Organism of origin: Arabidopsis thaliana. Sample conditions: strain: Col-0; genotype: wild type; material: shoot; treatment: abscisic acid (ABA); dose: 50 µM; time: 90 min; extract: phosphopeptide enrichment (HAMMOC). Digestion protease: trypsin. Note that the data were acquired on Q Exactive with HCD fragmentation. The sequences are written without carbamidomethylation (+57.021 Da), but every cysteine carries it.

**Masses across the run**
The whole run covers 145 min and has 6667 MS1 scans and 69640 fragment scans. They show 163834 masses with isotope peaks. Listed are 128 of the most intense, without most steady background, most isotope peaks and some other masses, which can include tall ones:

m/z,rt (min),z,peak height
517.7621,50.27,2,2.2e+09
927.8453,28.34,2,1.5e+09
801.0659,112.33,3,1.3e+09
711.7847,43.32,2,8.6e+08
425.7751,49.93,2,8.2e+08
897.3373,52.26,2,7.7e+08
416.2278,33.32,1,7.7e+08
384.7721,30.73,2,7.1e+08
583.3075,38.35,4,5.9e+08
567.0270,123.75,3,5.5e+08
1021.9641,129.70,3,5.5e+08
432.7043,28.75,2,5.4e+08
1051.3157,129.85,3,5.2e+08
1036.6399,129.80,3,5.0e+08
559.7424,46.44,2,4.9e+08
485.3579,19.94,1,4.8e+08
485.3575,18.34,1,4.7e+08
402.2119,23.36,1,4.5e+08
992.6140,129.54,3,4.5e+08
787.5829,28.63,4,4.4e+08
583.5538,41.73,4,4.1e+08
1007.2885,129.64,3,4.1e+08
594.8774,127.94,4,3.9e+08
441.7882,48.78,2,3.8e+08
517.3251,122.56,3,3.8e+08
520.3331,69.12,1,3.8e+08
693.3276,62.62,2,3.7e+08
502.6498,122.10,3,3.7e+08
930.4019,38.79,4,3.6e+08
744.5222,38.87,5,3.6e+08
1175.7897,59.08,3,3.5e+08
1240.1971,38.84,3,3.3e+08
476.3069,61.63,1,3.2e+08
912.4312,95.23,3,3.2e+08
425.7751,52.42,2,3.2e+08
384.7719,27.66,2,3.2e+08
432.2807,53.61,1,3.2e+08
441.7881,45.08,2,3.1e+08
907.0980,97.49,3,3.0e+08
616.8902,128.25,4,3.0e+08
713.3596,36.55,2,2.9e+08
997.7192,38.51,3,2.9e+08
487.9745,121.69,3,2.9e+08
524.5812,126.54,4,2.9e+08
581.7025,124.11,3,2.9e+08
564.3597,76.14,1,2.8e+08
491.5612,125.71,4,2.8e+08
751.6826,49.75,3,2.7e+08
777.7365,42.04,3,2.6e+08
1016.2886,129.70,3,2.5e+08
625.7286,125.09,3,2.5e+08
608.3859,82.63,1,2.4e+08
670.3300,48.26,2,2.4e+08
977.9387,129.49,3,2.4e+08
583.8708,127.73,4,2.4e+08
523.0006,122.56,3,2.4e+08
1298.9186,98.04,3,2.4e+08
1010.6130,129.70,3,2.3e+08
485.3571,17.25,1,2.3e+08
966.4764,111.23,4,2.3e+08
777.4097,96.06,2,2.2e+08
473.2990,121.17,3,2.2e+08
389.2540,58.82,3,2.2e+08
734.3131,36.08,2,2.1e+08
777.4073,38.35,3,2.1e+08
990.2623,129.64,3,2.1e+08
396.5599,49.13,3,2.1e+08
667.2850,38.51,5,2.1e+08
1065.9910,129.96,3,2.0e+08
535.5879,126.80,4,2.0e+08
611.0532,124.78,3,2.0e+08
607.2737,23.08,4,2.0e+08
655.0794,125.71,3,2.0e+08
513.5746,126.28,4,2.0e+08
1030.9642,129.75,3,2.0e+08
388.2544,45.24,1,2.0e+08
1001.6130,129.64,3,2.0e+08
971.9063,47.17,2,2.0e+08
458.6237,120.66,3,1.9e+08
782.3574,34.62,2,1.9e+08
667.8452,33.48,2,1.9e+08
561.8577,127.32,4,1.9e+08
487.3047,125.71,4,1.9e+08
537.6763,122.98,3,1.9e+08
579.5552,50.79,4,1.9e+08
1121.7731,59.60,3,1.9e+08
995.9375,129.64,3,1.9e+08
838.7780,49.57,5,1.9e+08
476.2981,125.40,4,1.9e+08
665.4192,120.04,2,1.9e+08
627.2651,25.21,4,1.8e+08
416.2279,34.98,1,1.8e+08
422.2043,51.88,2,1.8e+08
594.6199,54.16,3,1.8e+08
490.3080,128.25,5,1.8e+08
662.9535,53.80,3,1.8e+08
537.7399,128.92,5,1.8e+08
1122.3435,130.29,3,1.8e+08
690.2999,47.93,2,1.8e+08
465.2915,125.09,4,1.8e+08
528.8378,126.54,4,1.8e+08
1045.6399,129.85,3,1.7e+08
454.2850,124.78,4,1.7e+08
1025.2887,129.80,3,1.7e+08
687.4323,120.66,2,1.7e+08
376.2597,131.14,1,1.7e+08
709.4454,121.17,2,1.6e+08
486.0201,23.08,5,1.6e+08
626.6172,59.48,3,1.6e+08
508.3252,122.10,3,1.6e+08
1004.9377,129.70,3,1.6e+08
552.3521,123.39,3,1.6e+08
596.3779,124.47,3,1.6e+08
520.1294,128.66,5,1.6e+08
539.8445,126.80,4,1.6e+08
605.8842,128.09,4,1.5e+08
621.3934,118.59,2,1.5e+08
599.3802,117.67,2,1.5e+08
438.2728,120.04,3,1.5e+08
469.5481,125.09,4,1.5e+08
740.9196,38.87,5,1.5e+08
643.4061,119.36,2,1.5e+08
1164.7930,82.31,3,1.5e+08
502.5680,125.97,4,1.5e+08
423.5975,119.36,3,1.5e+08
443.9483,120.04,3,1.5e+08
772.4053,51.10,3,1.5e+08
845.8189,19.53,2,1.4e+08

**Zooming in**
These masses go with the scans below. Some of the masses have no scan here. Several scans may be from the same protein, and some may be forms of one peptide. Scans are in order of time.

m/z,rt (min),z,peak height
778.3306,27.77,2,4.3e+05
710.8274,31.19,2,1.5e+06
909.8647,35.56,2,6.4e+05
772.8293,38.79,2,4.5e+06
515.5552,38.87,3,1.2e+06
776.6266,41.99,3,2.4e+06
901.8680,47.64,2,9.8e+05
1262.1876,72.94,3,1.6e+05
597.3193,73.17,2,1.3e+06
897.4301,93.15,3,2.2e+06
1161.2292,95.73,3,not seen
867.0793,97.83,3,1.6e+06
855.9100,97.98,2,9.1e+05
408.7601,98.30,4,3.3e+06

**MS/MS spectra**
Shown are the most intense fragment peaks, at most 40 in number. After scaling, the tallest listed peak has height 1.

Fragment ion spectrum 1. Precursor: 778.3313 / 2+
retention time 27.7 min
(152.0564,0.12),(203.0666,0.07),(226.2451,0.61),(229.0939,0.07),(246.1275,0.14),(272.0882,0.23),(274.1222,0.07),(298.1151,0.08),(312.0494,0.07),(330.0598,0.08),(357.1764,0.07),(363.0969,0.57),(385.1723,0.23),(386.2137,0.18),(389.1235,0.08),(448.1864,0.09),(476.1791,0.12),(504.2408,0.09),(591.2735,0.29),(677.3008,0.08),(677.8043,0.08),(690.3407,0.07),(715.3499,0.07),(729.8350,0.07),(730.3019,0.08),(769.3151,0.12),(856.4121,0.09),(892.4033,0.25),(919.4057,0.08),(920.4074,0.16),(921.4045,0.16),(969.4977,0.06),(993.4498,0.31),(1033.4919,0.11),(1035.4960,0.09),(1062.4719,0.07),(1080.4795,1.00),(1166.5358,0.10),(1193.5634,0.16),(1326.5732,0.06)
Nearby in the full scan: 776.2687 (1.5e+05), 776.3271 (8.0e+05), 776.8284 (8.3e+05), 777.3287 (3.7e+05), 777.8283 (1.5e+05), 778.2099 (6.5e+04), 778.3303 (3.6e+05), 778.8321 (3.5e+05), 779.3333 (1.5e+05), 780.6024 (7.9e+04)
Leading candidate: SDCISTDSVSNNEK
P(correct): 0.99
From: hypothetical protein (AT9943_LOCUS17952, A0A7G2F9H7)
Peaks accounted for:
203.07: b2
229.09: internal NN
246.13: internal CI-CO
274.12: internal CI
363.10: b3
448.19: a4
476.18: b4
504.24: y4
591.27: y5
677.30: y12(2+)
677.80: y12(2+)+i
690.34: y6
892.40: y8
993.45: y9
1062.47: y10-H2O
1080.48: y10
1193.56: y11

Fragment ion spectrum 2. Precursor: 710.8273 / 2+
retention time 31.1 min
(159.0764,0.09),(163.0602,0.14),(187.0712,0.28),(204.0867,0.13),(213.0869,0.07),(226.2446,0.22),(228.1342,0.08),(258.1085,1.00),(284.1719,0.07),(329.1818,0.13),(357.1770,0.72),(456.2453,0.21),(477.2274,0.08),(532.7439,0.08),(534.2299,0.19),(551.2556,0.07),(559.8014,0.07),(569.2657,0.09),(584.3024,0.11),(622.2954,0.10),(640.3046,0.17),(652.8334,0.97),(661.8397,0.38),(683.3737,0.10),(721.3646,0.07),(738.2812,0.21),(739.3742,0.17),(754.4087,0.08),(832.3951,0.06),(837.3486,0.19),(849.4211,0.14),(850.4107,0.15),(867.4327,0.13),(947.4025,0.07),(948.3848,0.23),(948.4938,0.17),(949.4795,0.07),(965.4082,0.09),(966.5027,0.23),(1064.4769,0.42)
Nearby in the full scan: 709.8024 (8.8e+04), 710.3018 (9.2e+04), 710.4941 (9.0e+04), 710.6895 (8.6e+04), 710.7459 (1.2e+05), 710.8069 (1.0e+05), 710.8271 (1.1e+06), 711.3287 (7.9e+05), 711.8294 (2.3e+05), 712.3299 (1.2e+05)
Leading candidate: DAAVVQVASS(ph)EHK
P(correct): 0.75
Competing matches: DAAVVQVAS(ph)SEHK [0.25]
From: hypothetical protein (AT9943_LOCUS17952, A0A7G2F9H7)
Fragments explained for the first candidate:
159.08: a2
187.07: b2
228.13: internal VQ
258.11: b3
284.17: y2
329.18: a4
357.18: b4
456.25: b5
532.74: y9(2+)
569.27: y5-H3PO4
584.30: b6
640.30: y6-H3PO4
661.84: parent-H3PO4(2+)
683.37: b7
738.28: y6
739.37: y7-H3PO4
754.41: b8
837.35: y7
867.43: y8-H3PO4
947.40: y8-H2O
948.38: y8-NH3
965.41: y8
966.50: y9-H3PO4
1064.48: y9

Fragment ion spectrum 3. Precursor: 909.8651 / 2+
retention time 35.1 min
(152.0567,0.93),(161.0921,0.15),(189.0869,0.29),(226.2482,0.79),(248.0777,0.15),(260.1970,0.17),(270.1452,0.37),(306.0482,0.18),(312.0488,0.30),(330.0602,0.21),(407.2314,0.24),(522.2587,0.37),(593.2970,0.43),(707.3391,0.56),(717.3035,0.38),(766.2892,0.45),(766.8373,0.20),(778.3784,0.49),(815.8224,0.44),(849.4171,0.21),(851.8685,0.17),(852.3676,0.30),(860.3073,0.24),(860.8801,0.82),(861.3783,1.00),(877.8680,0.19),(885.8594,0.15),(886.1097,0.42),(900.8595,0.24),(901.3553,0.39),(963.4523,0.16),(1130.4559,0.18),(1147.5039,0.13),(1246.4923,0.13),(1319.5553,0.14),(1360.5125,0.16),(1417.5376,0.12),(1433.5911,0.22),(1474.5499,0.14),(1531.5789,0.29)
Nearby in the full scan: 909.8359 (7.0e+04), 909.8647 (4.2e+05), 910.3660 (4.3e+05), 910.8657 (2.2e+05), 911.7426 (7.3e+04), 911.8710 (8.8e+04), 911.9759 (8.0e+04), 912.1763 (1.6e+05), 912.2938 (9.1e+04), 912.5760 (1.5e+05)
Leading candidate: TSVGGGDDS(ph)NAANADM(ox)IK
P(correct): 0.99
From: hypothetical protein (AT9943_LOCUS17952, A0A7G2F9H7)
Peaks accounted for:
161.09: a2
189.09: b2
260.20: y2
270.15: b3-H2O
407.23: y3
522.26: y4
593.30: y5
707.34: y6
717.30: y15-H3PO4(2+)
766.29: y15(2+)
766.84: y16-H3PO4(2+)
778.38: y7
815.82: y16(2+)
849.42: y8
860.88: parent-H3PO4(2+)
861.38: parent-H3PO4(2+)+i
877.87: parent-CH4SO(2+)
900.86: parent-H2O(2+)
901.36: parent-NH3(2+)
963.45: y9
1130.46: y10
1147.50: y11-H3PO4
1319.56: y13-H3PO4
1360.51: y12
1417.54: y13
1433.59: y15-H3PO4
1474.55: y14
1531.58: y15

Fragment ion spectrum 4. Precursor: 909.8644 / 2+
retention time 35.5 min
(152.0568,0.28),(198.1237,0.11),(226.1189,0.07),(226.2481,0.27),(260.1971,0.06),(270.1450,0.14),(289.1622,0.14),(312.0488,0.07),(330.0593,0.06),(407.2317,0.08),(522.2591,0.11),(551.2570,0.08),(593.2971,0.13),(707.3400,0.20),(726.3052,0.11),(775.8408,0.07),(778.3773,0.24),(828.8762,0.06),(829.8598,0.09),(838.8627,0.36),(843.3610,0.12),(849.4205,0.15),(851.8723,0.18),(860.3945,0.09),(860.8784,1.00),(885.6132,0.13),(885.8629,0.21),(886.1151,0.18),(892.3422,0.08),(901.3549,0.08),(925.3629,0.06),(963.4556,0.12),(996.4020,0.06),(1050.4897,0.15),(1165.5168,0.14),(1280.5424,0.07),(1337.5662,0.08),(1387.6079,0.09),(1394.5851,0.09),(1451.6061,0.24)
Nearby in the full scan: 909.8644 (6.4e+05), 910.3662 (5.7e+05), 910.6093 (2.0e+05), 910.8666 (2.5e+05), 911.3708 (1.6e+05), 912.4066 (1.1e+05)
Same precursor as scan 3 and at about the same time. A modification may sit on another residue here, which would move the fragments between the two sites. The peaks in common include that scan's y2, y3, y4, y5, y6, y7, y8 and y9.
Leading candidate: TS(ph)VGGGDDSNAANADM(ox)IK
P(correct): 0.70
Competing matches: T(ph)SVGGGDDSNAANADM(ox)IK [0.30]
From: hypothetical protein (AT9943_LOCUS17952, A0A7G2F9H7)
Fragments explained for the first candidate:
260.20: y2
270.15: b3-H3PO4
407.23: y3
522.26: y4
593.30: y5
707.34: y6
726.31: y15(2+)
775.84: y16(2+)
778.38: y7
849.42: y8
860.88: parent-H3PO4(2+)
901.35: parent-NH3(2+)
963.46: y9
1050.49: y10
1165.52: y11
1280.54: y12
1337.57: y13
1387.61: y15-CH4SO
1394.59: y14
1451.61: y15

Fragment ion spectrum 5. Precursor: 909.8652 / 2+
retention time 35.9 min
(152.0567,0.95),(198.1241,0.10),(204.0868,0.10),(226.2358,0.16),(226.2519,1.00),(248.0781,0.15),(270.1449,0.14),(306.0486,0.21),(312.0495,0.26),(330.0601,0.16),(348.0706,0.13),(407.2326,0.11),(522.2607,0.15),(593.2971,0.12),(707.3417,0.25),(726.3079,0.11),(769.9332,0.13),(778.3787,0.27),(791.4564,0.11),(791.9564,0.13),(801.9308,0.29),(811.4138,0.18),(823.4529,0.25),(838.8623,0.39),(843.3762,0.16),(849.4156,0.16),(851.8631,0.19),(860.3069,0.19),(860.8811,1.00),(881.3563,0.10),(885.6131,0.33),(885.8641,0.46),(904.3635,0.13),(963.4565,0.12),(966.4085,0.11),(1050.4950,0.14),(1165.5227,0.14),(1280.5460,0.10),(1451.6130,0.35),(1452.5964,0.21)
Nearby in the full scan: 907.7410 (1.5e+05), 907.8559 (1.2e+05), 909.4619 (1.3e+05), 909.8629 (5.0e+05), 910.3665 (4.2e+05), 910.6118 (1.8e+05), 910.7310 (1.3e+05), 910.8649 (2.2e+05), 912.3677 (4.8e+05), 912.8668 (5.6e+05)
The same precursor as scan 3. A modification may sit on another residue here, which would move the fragments between the two sites. The peaks in common include that scan's y3, y4, y5, y6, y7, y8 and y9.
Leading candidate: TS(ph)VGGGDDSNAANADM(ox)IK
P(correct): 0.50
Competing matches: T(ph)SVGGGDDSNAANADM(ox)IK [0.45]
From: hypothetical protein (AT9943_LOCUS17952, A0A7G2F9H7)
Fragments explained for the first candidate:
270.14: b3-H3PO4
407.23: y3
522.26: y4
593.30: y5
707.34: y6
726.31: y15(2+)
778.38: y7
849.42: y8
860.88: parent-H3PO4(2+)
963.46: y9
1050.50: y10
1165.52: y11
1280.55: y12
1451.61: y15

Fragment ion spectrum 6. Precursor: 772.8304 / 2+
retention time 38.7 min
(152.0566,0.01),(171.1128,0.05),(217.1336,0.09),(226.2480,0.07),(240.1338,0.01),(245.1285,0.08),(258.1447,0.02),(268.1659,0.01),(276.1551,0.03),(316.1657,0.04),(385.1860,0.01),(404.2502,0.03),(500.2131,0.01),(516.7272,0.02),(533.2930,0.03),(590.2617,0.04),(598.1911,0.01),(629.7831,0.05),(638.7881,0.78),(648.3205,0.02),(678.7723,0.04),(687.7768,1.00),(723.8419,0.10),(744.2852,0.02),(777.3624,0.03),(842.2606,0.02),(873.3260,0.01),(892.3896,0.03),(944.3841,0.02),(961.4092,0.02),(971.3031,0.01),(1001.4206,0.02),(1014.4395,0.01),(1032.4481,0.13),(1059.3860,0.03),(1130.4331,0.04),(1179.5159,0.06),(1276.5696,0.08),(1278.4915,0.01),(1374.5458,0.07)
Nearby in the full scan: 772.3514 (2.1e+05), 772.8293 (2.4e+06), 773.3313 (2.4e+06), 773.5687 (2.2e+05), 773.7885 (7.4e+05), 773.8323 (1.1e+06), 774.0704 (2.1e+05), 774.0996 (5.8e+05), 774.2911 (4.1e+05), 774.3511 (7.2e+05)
Leading candidate: AVPFAS(ph)DEDEKEK
P(correct): 0.99
From: hypothetical protein (AT9943_LOCUS17952, A0A7G2F9H7)
Peaks accounted for:
171.11: b2
217.13: internal PF-CO
245.13: internal PF
258.14: y2-H2O
268.17: b3
276.16: y2
316.17: internal PFA
404.25: y3
516.73: y9-H3PO4(2+)
533.29: y4
590.26: y10-H3PO4(2+)
598.19: internal PFAS(ph)D
638.79: y11-H3PO4(2+)
648.32: y5
678.77: y11-H2O(2+)
687.78: y11(2+)
723.84: parent-H3PO4(2+)
777.36: y6
892.39: y7
961.41: y8-H3PO4
1032.45: y9-H3PO4
1059.39: y8
1130.43: y9
1179.52: y10-H3PO4
1276.57: y11-H3PO4
1374.55: y11

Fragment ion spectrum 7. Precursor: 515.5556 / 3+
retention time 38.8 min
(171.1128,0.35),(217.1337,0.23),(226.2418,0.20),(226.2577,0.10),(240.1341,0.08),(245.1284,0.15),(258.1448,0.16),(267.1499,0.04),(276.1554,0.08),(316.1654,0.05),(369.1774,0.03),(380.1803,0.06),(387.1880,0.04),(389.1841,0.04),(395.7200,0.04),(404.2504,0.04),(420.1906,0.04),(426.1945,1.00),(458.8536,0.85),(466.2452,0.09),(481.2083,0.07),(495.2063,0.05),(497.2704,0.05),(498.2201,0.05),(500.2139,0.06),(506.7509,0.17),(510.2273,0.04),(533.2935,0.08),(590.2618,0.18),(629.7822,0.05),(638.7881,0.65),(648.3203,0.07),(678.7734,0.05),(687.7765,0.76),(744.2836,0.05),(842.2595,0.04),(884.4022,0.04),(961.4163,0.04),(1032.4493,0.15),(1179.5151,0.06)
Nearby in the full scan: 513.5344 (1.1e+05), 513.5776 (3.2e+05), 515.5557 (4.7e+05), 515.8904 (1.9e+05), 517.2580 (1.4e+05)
The same neutral mass as scan 6, in a different charge state and at about the same time. The peaks in common include scan 6's b2, y2, y3, y4, y5 and y11(2+).
Leading candidate: AVPFAS(ph)DEDEKEK
P(correct): 0.99
From: hypothetical protein (AT9943_LOCUS17952, A0A7G2F9H7)
Peaks accounted for:
171.11: b2
217.13: internal PF-CO
245.13: internal PF
258.14: y2-H2O
267.15: y4(2+)
276.16: y2
316.17: internal PFA
369.18: internal EKE-H2O
380.18: y6-H2O(2+)
387.19: internal EKE
389.18: y6(2+)
404.25: y3
458.85: y11(3+)
481.21: y8-H3PO4(2+)
533.29: y4
590.26: y10-H3PO4(2+)
638.79: y11-H3PO4(2+)
648.32: y5
678.77: y11-H2O(2+)
687.78: y11(2+)
961.42: y8-H3PO4
1032.45: y9-H3PO4
1179.52: y10-H3PO4

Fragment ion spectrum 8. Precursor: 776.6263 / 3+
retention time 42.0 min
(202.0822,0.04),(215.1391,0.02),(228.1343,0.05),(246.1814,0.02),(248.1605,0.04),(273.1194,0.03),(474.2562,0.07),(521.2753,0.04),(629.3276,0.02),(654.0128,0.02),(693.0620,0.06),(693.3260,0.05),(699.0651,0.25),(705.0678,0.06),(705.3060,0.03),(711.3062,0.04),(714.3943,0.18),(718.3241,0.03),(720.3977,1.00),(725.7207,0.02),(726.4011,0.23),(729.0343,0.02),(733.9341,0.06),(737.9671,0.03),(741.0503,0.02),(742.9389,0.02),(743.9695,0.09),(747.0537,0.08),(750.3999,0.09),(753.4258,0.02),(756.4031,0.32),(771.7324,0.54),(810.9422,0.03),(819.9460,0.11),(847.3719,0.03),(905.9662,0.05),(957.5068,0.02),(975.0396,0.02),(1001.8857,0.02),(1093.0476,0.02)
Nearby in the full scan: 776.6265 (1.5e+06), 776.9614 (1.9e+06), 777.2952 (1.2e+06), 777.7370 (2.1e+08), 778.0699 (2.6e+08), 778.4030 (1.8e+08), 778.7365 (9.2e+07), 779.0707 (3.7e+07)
Leading candidate: LNLDRS(ph)SGDES(ph)M(ox)EDEPETK
P(correct): 0.35
Competing matches: LNLDRSS(ph)GDES(ph)M(ox)EDEPETK [0.30]; LNLDRS(ph)S(ph)GDESM(ox)EDEPETK [0.20]
From: hypothetical protein (AT9943_LOCUS17952, A0A7G2F9H7)
Fragments explained for the first candidate:
228.13: b2
248.16: y2
474.26: y4
718.32: y6
743.97: parent-H3PO4(3+)
847.37: y7
1001.89: y17-H3PO4(2+)

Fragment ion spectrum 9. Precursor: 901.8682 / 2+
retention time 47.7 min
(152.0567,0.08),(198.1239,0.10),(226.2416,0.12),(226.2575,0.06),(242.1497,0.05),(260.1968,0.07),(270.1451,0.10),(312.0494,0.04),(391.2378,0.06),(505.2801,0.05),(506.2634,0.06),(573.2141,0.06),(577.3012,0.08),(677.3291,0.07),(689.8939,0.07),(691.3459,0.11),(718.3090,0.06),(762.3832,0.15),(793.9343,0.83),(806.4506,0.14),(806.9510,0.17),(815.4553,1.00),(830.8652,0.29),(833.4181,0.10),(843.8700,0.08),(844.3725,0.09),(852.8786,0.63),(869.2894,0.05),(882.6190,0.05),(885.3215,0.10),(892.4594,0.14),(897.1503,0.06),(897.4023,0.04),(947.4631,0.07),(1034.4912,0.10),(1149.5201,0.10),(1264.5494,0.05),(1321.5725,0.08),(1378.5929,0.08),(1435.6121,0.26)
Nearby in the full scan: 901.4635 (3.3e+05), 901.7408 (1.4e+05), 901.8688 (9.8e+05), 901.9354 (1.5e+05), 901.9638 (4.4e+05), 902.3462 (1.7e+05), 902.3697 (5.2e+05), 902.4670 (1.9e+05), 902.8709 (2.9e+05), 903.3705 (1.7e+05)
Against scan 3, this peptide measures about 15.99 Da lighter. The peaks in common include scan 3's y2. Moved by the same mass: scan 3's y3 to 391.24, y4 to 506.26, y5 to 577.30, y6 to 691.35, y7 to 762.38.
Leading candidate: T(ph)SVGGGDDSNAANADMIK
P(correct): 0.50
Competing matches: TS(ph)VGGGDDSNAANADMIK [0.45]
From: hypothetical protein (AT9943_LOCUS17952, A0A7G2F9H7)
Fragments explained for the first candidate:
260.20: y2
270.15: b3-H3PO4
391.24: y3
506.26: y4
577.30: y5
691.35: y6
718.31: y15(2+)
762.38: y7
833.42: y8
852.88: parent-H3PO4(2+)
947.46: y9
1034.49: y10
1149.52: y11
1264.55: y12
1321.57: y13
1378.59: y14
1435.61: y15

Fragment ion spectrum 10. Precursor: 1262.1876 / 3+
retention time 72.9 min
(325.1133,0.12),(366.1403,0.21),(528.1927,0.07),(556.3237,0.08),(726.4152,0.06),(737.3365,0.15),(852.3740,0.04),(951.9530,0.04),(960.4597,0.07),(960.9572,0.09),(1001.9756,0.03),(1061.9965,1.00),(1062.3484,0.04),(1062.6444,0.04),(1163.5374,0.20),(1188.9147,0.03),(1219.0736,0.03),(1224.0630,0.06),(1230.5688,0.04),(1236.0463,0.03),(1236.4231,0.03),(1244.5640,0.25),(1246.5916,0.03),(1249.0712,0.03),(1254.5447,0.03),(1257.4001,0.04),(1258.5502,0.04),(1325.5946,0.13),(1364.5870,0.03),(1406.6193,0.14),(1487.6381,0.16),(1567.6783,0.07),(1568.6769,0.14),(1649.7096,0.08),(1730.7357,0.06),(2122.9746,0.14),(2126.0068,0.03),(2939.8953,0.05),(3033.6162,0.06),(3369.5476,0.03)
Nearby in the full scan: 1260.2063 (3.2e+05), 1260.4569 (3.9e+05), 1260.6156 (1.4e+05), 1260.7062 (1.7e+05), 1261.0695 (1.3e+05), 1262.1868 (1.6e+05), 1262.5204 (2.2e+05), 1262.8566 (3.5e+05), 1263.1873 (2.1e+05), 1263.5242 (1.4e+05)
Leading candidate: no peptide assigned

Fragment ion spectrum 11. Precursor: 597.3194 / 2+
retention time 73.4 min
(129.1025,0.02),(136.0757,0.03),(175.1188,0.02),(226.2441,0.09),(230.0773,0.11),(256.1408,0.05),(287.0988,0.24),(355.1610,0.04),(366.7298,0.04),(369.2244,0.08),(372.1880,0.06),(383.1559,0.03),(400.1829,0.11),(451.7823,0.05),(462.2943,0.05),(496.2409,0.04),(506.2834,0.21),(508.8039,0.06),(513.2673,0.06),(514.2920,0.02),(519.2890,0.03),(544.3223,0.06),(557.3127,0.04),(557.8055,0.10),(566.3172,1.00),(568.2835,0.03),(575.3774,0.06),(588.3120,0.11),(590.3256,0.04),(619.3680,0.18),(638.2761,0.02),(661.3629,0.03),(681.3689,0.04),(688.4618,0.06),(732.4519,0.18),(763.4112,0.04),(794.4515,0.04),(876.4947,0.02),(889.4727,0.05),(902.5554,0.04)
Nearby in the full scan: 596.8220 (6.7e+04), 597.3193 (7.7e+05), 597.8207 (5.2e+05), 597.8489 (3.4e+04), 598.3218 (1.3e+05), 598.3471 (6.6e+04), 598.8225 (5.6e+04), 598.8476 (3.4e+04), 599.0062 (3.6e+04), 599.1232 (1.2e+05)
Leading candidate: NSTPRGSFSLK
P(correct): 0.30
From: hypothetical protein (At3g14060, A0A384KAS4), if the peptide is right
Peaks accounted for:
129.10: y1-H2O
372.19: a4
383.16: b4-NH3
400.18: b4
588.31: parent-H2O(2+)
794.45: y7

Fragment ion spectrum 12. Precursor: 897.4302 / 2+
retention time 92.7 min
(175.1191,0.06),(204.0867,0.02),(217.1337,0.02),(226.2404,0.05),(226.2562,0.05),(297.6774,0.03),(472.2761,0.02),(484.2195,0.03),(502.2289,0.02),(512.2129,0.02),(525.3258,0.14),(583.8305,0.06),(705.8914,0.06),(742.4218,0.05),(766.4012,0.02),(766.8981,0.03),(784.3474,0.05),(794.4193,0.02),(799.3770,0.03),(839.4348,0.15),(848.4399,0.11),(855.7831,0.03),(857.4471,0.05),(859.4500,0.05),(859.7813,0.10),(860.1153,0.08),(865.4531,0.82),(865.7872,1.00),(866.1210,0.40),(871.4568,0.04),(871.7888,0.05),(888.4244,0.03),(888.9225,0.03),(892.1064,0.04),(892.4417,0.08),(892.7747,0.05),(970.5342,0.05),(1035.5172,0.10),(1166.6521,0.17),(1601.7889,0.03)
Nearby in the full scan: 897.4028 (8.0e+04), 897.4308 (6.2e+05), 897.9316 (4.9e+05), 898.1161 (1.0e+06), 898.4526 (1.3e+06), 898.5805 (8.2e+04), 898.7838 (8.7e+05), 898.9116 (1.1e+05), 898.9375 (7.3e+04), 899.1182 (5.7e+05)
Leading candidate: (ac)-S(ph)SSPFPVLDNRPIDK
P(correct): 0.50
Competing matches: (ac)-SSS(ph)PFPVLDNRPIDK [0.25]; (ac)-SS(ph)SPFPVLDNRPIDK [0.10]
From: hypothetical protein (AT9943_LOCUS17952, A0A7G2F9H7)
Fragments explained for the first candidate:
472.28: y4
583.83: y10(2+)
705.89: y12(2+)
742.42: y6
839.43: b8-H3PO4
848.44: parent-H3PO4(2+)
857.45: y7
888.42: parent-H2O(2+)
888.92: parent-NH3(2+)
970.53: y8
1166.65: y10

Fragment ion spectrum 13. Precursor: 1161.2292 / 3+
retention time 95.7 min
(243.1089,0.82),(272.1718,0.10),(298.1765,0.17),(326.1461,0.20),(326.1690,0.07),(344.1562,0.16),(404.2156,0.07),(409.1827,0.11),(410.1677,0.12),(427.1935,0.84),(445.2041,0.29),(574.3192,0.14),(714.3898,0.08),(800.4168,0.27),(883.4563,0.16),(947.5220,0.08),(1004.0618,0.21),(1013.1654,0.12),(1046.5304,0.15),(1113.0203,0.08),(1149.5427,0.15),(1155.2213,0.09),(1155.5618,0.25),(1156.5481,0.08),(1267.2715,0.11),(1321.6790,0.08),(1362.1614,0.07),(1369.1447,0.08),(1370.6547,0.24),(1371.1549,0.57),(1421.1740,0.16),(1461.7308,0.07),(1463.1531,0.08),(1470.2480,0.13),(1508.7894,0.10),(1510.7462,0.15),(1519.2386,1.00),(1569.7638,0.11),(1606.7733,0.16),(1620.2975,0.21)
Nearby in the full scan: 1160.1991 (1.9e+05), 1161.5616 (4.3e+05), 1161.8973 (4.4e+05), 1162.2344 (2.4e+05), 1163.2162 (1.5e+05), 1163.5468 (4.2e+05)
Leading candidate: NQTTPVTPVEAAFSTETTPVTAEKT(ph)PEPTQTK
P(correct): 0.90
From: hypothetical protein (AT9943_LOCUS17952, A0A7G2F9H7)
Peaks accounted for:
243.11: b2
298.18: internal TPV
326.15: b3-H2O
326.17: internal PVE
344.16: b3
427.19: b4-H2O
445.20: b4
574.32: y5
800.42: y7
883.46: y8-H3PO4
1155.22: parent-H2O(3+)
1155.56: parent-NH3(3+)
1370.65: y25(2+)
1371.15: y25(2+)+i
1421.17: y26(2+)
1470.25: y28-H3PO4(2+)
1508.79: y14-H3PO4
1519.24: y28(2+)
1569.76: y29(2+)
1606.77: y14
1620.30: y30(2+)

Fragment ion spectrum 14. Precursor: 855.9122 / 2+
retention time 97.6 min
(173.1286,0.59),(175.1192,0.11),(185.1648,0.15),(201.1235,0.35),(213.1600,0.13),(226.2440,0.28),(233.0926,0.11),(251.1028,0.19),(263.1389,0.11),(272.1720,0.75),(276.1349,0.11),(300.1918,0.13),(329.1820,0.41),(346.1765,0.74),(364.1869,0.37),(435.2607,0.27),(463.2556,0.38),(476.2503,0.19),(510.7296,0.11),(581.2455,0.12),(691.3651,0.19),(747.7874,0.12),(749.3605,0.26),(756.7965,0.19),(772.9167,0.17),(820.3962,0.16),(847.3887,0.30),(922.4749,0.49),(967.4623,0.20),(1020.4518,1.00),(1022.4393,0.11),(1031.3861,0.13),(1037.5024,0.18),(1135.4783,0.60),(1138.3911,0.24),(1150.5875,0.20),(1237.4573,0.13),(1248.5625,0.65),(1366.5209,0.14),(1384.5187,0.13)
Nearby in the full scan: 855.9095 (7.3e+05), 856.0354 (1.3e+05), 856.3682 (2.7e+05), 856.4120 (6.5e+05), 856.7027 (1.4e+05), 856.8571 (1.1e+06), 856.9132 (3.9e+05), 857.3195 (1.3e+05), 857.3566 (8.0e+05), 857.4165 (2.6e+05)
Leading candidate: YSLVLDPNLDAGT(ph)PR
P(correct): 0.99
From: Signal transducer, putative (DUF3550/UPF0682) (At3g03570, F4J153)
Peaks accounted for:
173.13: internal SL-CO
175.12: y1
185.16: internal LV-CO
201.12: internal SL
213.16: internal LV
233.09: b2-H2O
251.10: b2
272.17: y2
300.19: internal SLV
346.18: b3-H2O
364.19: b3
435.26: a4
463.26: b4
510.73: y9(2+)
581.25: y5
691.37: b6
847.39: parent-NH3(2+)
922.47: y9-H3PO4
1020.45: y9
1037.50: y10-H3PO4
1135.48: y10
1150.59: y11-H3PO4
1248.56: y11

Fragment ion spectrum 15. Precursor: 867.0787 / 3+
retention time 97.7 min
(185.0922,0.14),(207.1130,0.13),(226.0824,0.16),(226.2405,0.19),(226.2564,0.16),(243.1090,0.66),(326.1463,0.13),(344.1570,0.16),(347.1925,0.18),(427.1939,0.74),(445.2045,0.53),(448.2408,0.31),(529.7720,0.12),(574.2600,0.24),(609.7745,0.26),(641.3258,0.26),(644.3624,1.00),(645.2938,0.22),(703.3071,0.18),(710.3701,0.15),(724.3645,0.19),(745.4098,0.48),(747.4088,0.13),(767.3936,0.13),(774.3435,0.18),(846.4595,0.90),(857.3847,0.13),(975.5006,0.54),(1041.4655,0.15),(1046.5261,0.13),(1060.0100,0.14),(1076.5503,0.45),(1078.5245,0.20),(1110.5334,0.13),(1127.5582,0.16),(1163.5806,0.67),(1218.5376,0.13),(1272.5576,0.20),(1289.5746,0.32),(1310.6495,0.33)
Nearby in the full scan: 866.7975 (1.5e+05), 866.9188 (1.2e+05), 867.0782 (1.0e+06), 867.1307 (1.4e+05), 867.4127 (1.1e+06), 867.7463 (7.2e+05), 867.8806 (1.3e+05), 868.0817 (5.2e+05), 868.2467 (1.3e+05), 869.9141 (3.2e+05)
Against scan 13, the neutral mass is about 882.45 Da lighter. The peaks in common include scan 13's b2, b3 and b4.
Leading candidate: NQTTPVT(ph)PVEAAFSTETTPVTAEK
P(correct): 0.99
From: hypothetical protein (AT9943_LOCUS17952, A0A7G2F9H7)
Peaks accounted for:
226.08: b2-NH3
243.11: b2
326.15: b3-H2O
344.16: b3
347.19: y3
427.19: b4-H2O
445.20: b4
448.24: y4
529.77: y10-H2O(2+)
574.26: internal PVT(ph)PV
641.33: b6
644.36: y6
703.31: internal PVT(ph)PVE
724.36: b7-H3PO4
745.41: y7
846.46: y8
975.50: y9
1076.55: y10
1163.58: y11
1218.54: b11
1272.56: b12-NH3
1289.57: b12
1310.65: y12

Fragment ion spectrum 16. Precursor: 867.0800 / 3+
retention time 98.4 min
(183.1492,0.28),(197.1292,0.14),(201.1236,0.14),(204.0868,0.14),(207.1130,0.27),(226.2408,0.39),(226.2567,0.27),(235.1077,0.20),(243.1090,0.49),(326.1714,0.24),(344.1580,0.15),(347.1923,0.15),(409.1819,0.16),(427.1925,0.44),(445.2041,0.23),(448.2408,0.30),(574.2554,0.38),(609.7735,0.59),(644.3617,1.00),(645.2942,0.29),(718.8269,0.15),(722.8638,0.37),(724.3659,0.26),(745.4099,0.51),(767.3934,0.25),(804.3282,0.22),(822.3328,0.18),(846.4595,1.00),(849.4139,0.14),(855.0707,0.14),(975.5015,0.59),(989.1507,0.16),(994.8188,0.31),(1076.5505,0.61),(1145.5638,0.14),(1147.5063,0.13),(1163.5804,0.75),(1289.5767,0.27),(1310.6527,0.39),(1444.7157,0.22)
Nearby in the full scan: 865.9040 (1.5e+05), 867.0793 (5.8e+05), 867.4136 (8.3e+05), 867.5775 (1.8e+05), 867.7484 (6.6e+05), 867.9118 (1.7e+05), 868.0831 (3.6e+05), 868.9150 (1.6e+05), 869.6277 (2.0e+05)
The same precursor as scan 15. Shared peaks include that scan's y4, y6, y7, y8, y9, y10, y11 and y12.
Leading candidate: NQTTPVT(ph)PVEAAFSTETTPVTAEK
P(correct): 0.80
Competing matches: NQTT(ph)PVTPVEAAFSTETTPVTAEK [0.15]
From: hypothetical protein (AT9943_LOCUS17952, A0A7G2F9H7)
Fragments explained for the first candidate:
197.13: internal PV
201.12: internal VT
207.11: internal FS-CO
235.11: internal FS
243.11: b2
326.17: internal PVE
344.16: b3
347.19: y3
427.19: b4-H2O
445.20: b4
448.24: y4
644.36: y6
724.37: b7-H3PO4
745.41: y7
804.33: b7-H2O
822.33: b7
846.46: y8
975.50: y9
1076.55: y10
1145.56: y11-H2O
1147.51: b10
1163.58: y11
1289.58: b12
1310.65: y12

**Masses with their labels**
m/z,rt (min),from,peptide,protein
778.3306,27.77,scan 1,SDCISTDSVSNNEK,hypothetical protein (A0A7G2F9H7)
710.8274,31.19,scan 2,DAAVVQVASS(ph)EHK (site uncertain),hypothetical protein (A0A7G2F9H7)
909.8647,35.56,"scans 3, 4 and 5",TSVGGGDDS(ph)NAANADM(ox)IK,hypothetical protein (A0A7G2F9H7)
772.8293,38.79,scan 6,AVPFAS(ph)DEDEKEK,hypothetical protein (A0A7G2F9H7)
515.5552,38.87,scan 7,AVPFAS(ph)DEDEKEK,hypothetical protein (A0A7G2F9H7)
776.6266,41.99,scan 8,LNLDRS(ph)SGDES(ph)M(ox)EDEPETK (site uncertain),hypothetical protein (A0A7G2F9H7)
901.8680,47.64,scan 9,T(ph)SVGGGDDSNAANADMIK (site uncertain),hypothetical protein (A0A7G2F9H7)
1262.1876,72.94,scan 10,unlabelled,-
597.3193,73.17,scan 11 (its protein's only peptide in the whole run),NSTPRGSFSLK (only a guess),"hypothetical protein (A0A384KAS4), if the peptide is right (rests on one peptide)"
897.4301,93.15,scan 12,(ac)-S(ph)SSPFPVLDNRPIDK (site uncertain),hypothetical protein (A0A7G2F9H7)
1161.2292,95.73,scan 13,NQTTPVTPVEAAFSTETTPVTAEKT(ph)PEPTQTK,hypothetical protein (A0A7G2F9H7)
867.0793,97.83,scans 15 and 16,NQTTPVT(ph)PVEAAFSTETTPVTAEK,hypothetical protein (A0A7G2F9H7)
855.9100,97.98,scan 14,YSLVLDPNLDAGT(ph)PR,"Signal transducer, putative (DUF3550/UPF0682) (F4J153)"
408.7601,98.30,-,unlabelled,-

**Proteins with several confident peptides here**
- Scans 1, 2, 3, 4, 5, 6, 7, 8, 9, 12, 13, 15 and 16: 8 peptides of hypothetical protein (AT9943_LOCUS17952, A0A7G2F9H7). These scans cover residues 2-16, 84-115, 139-151, 169-181, 227-240, 284-301 and 314-332 of its 635 residues.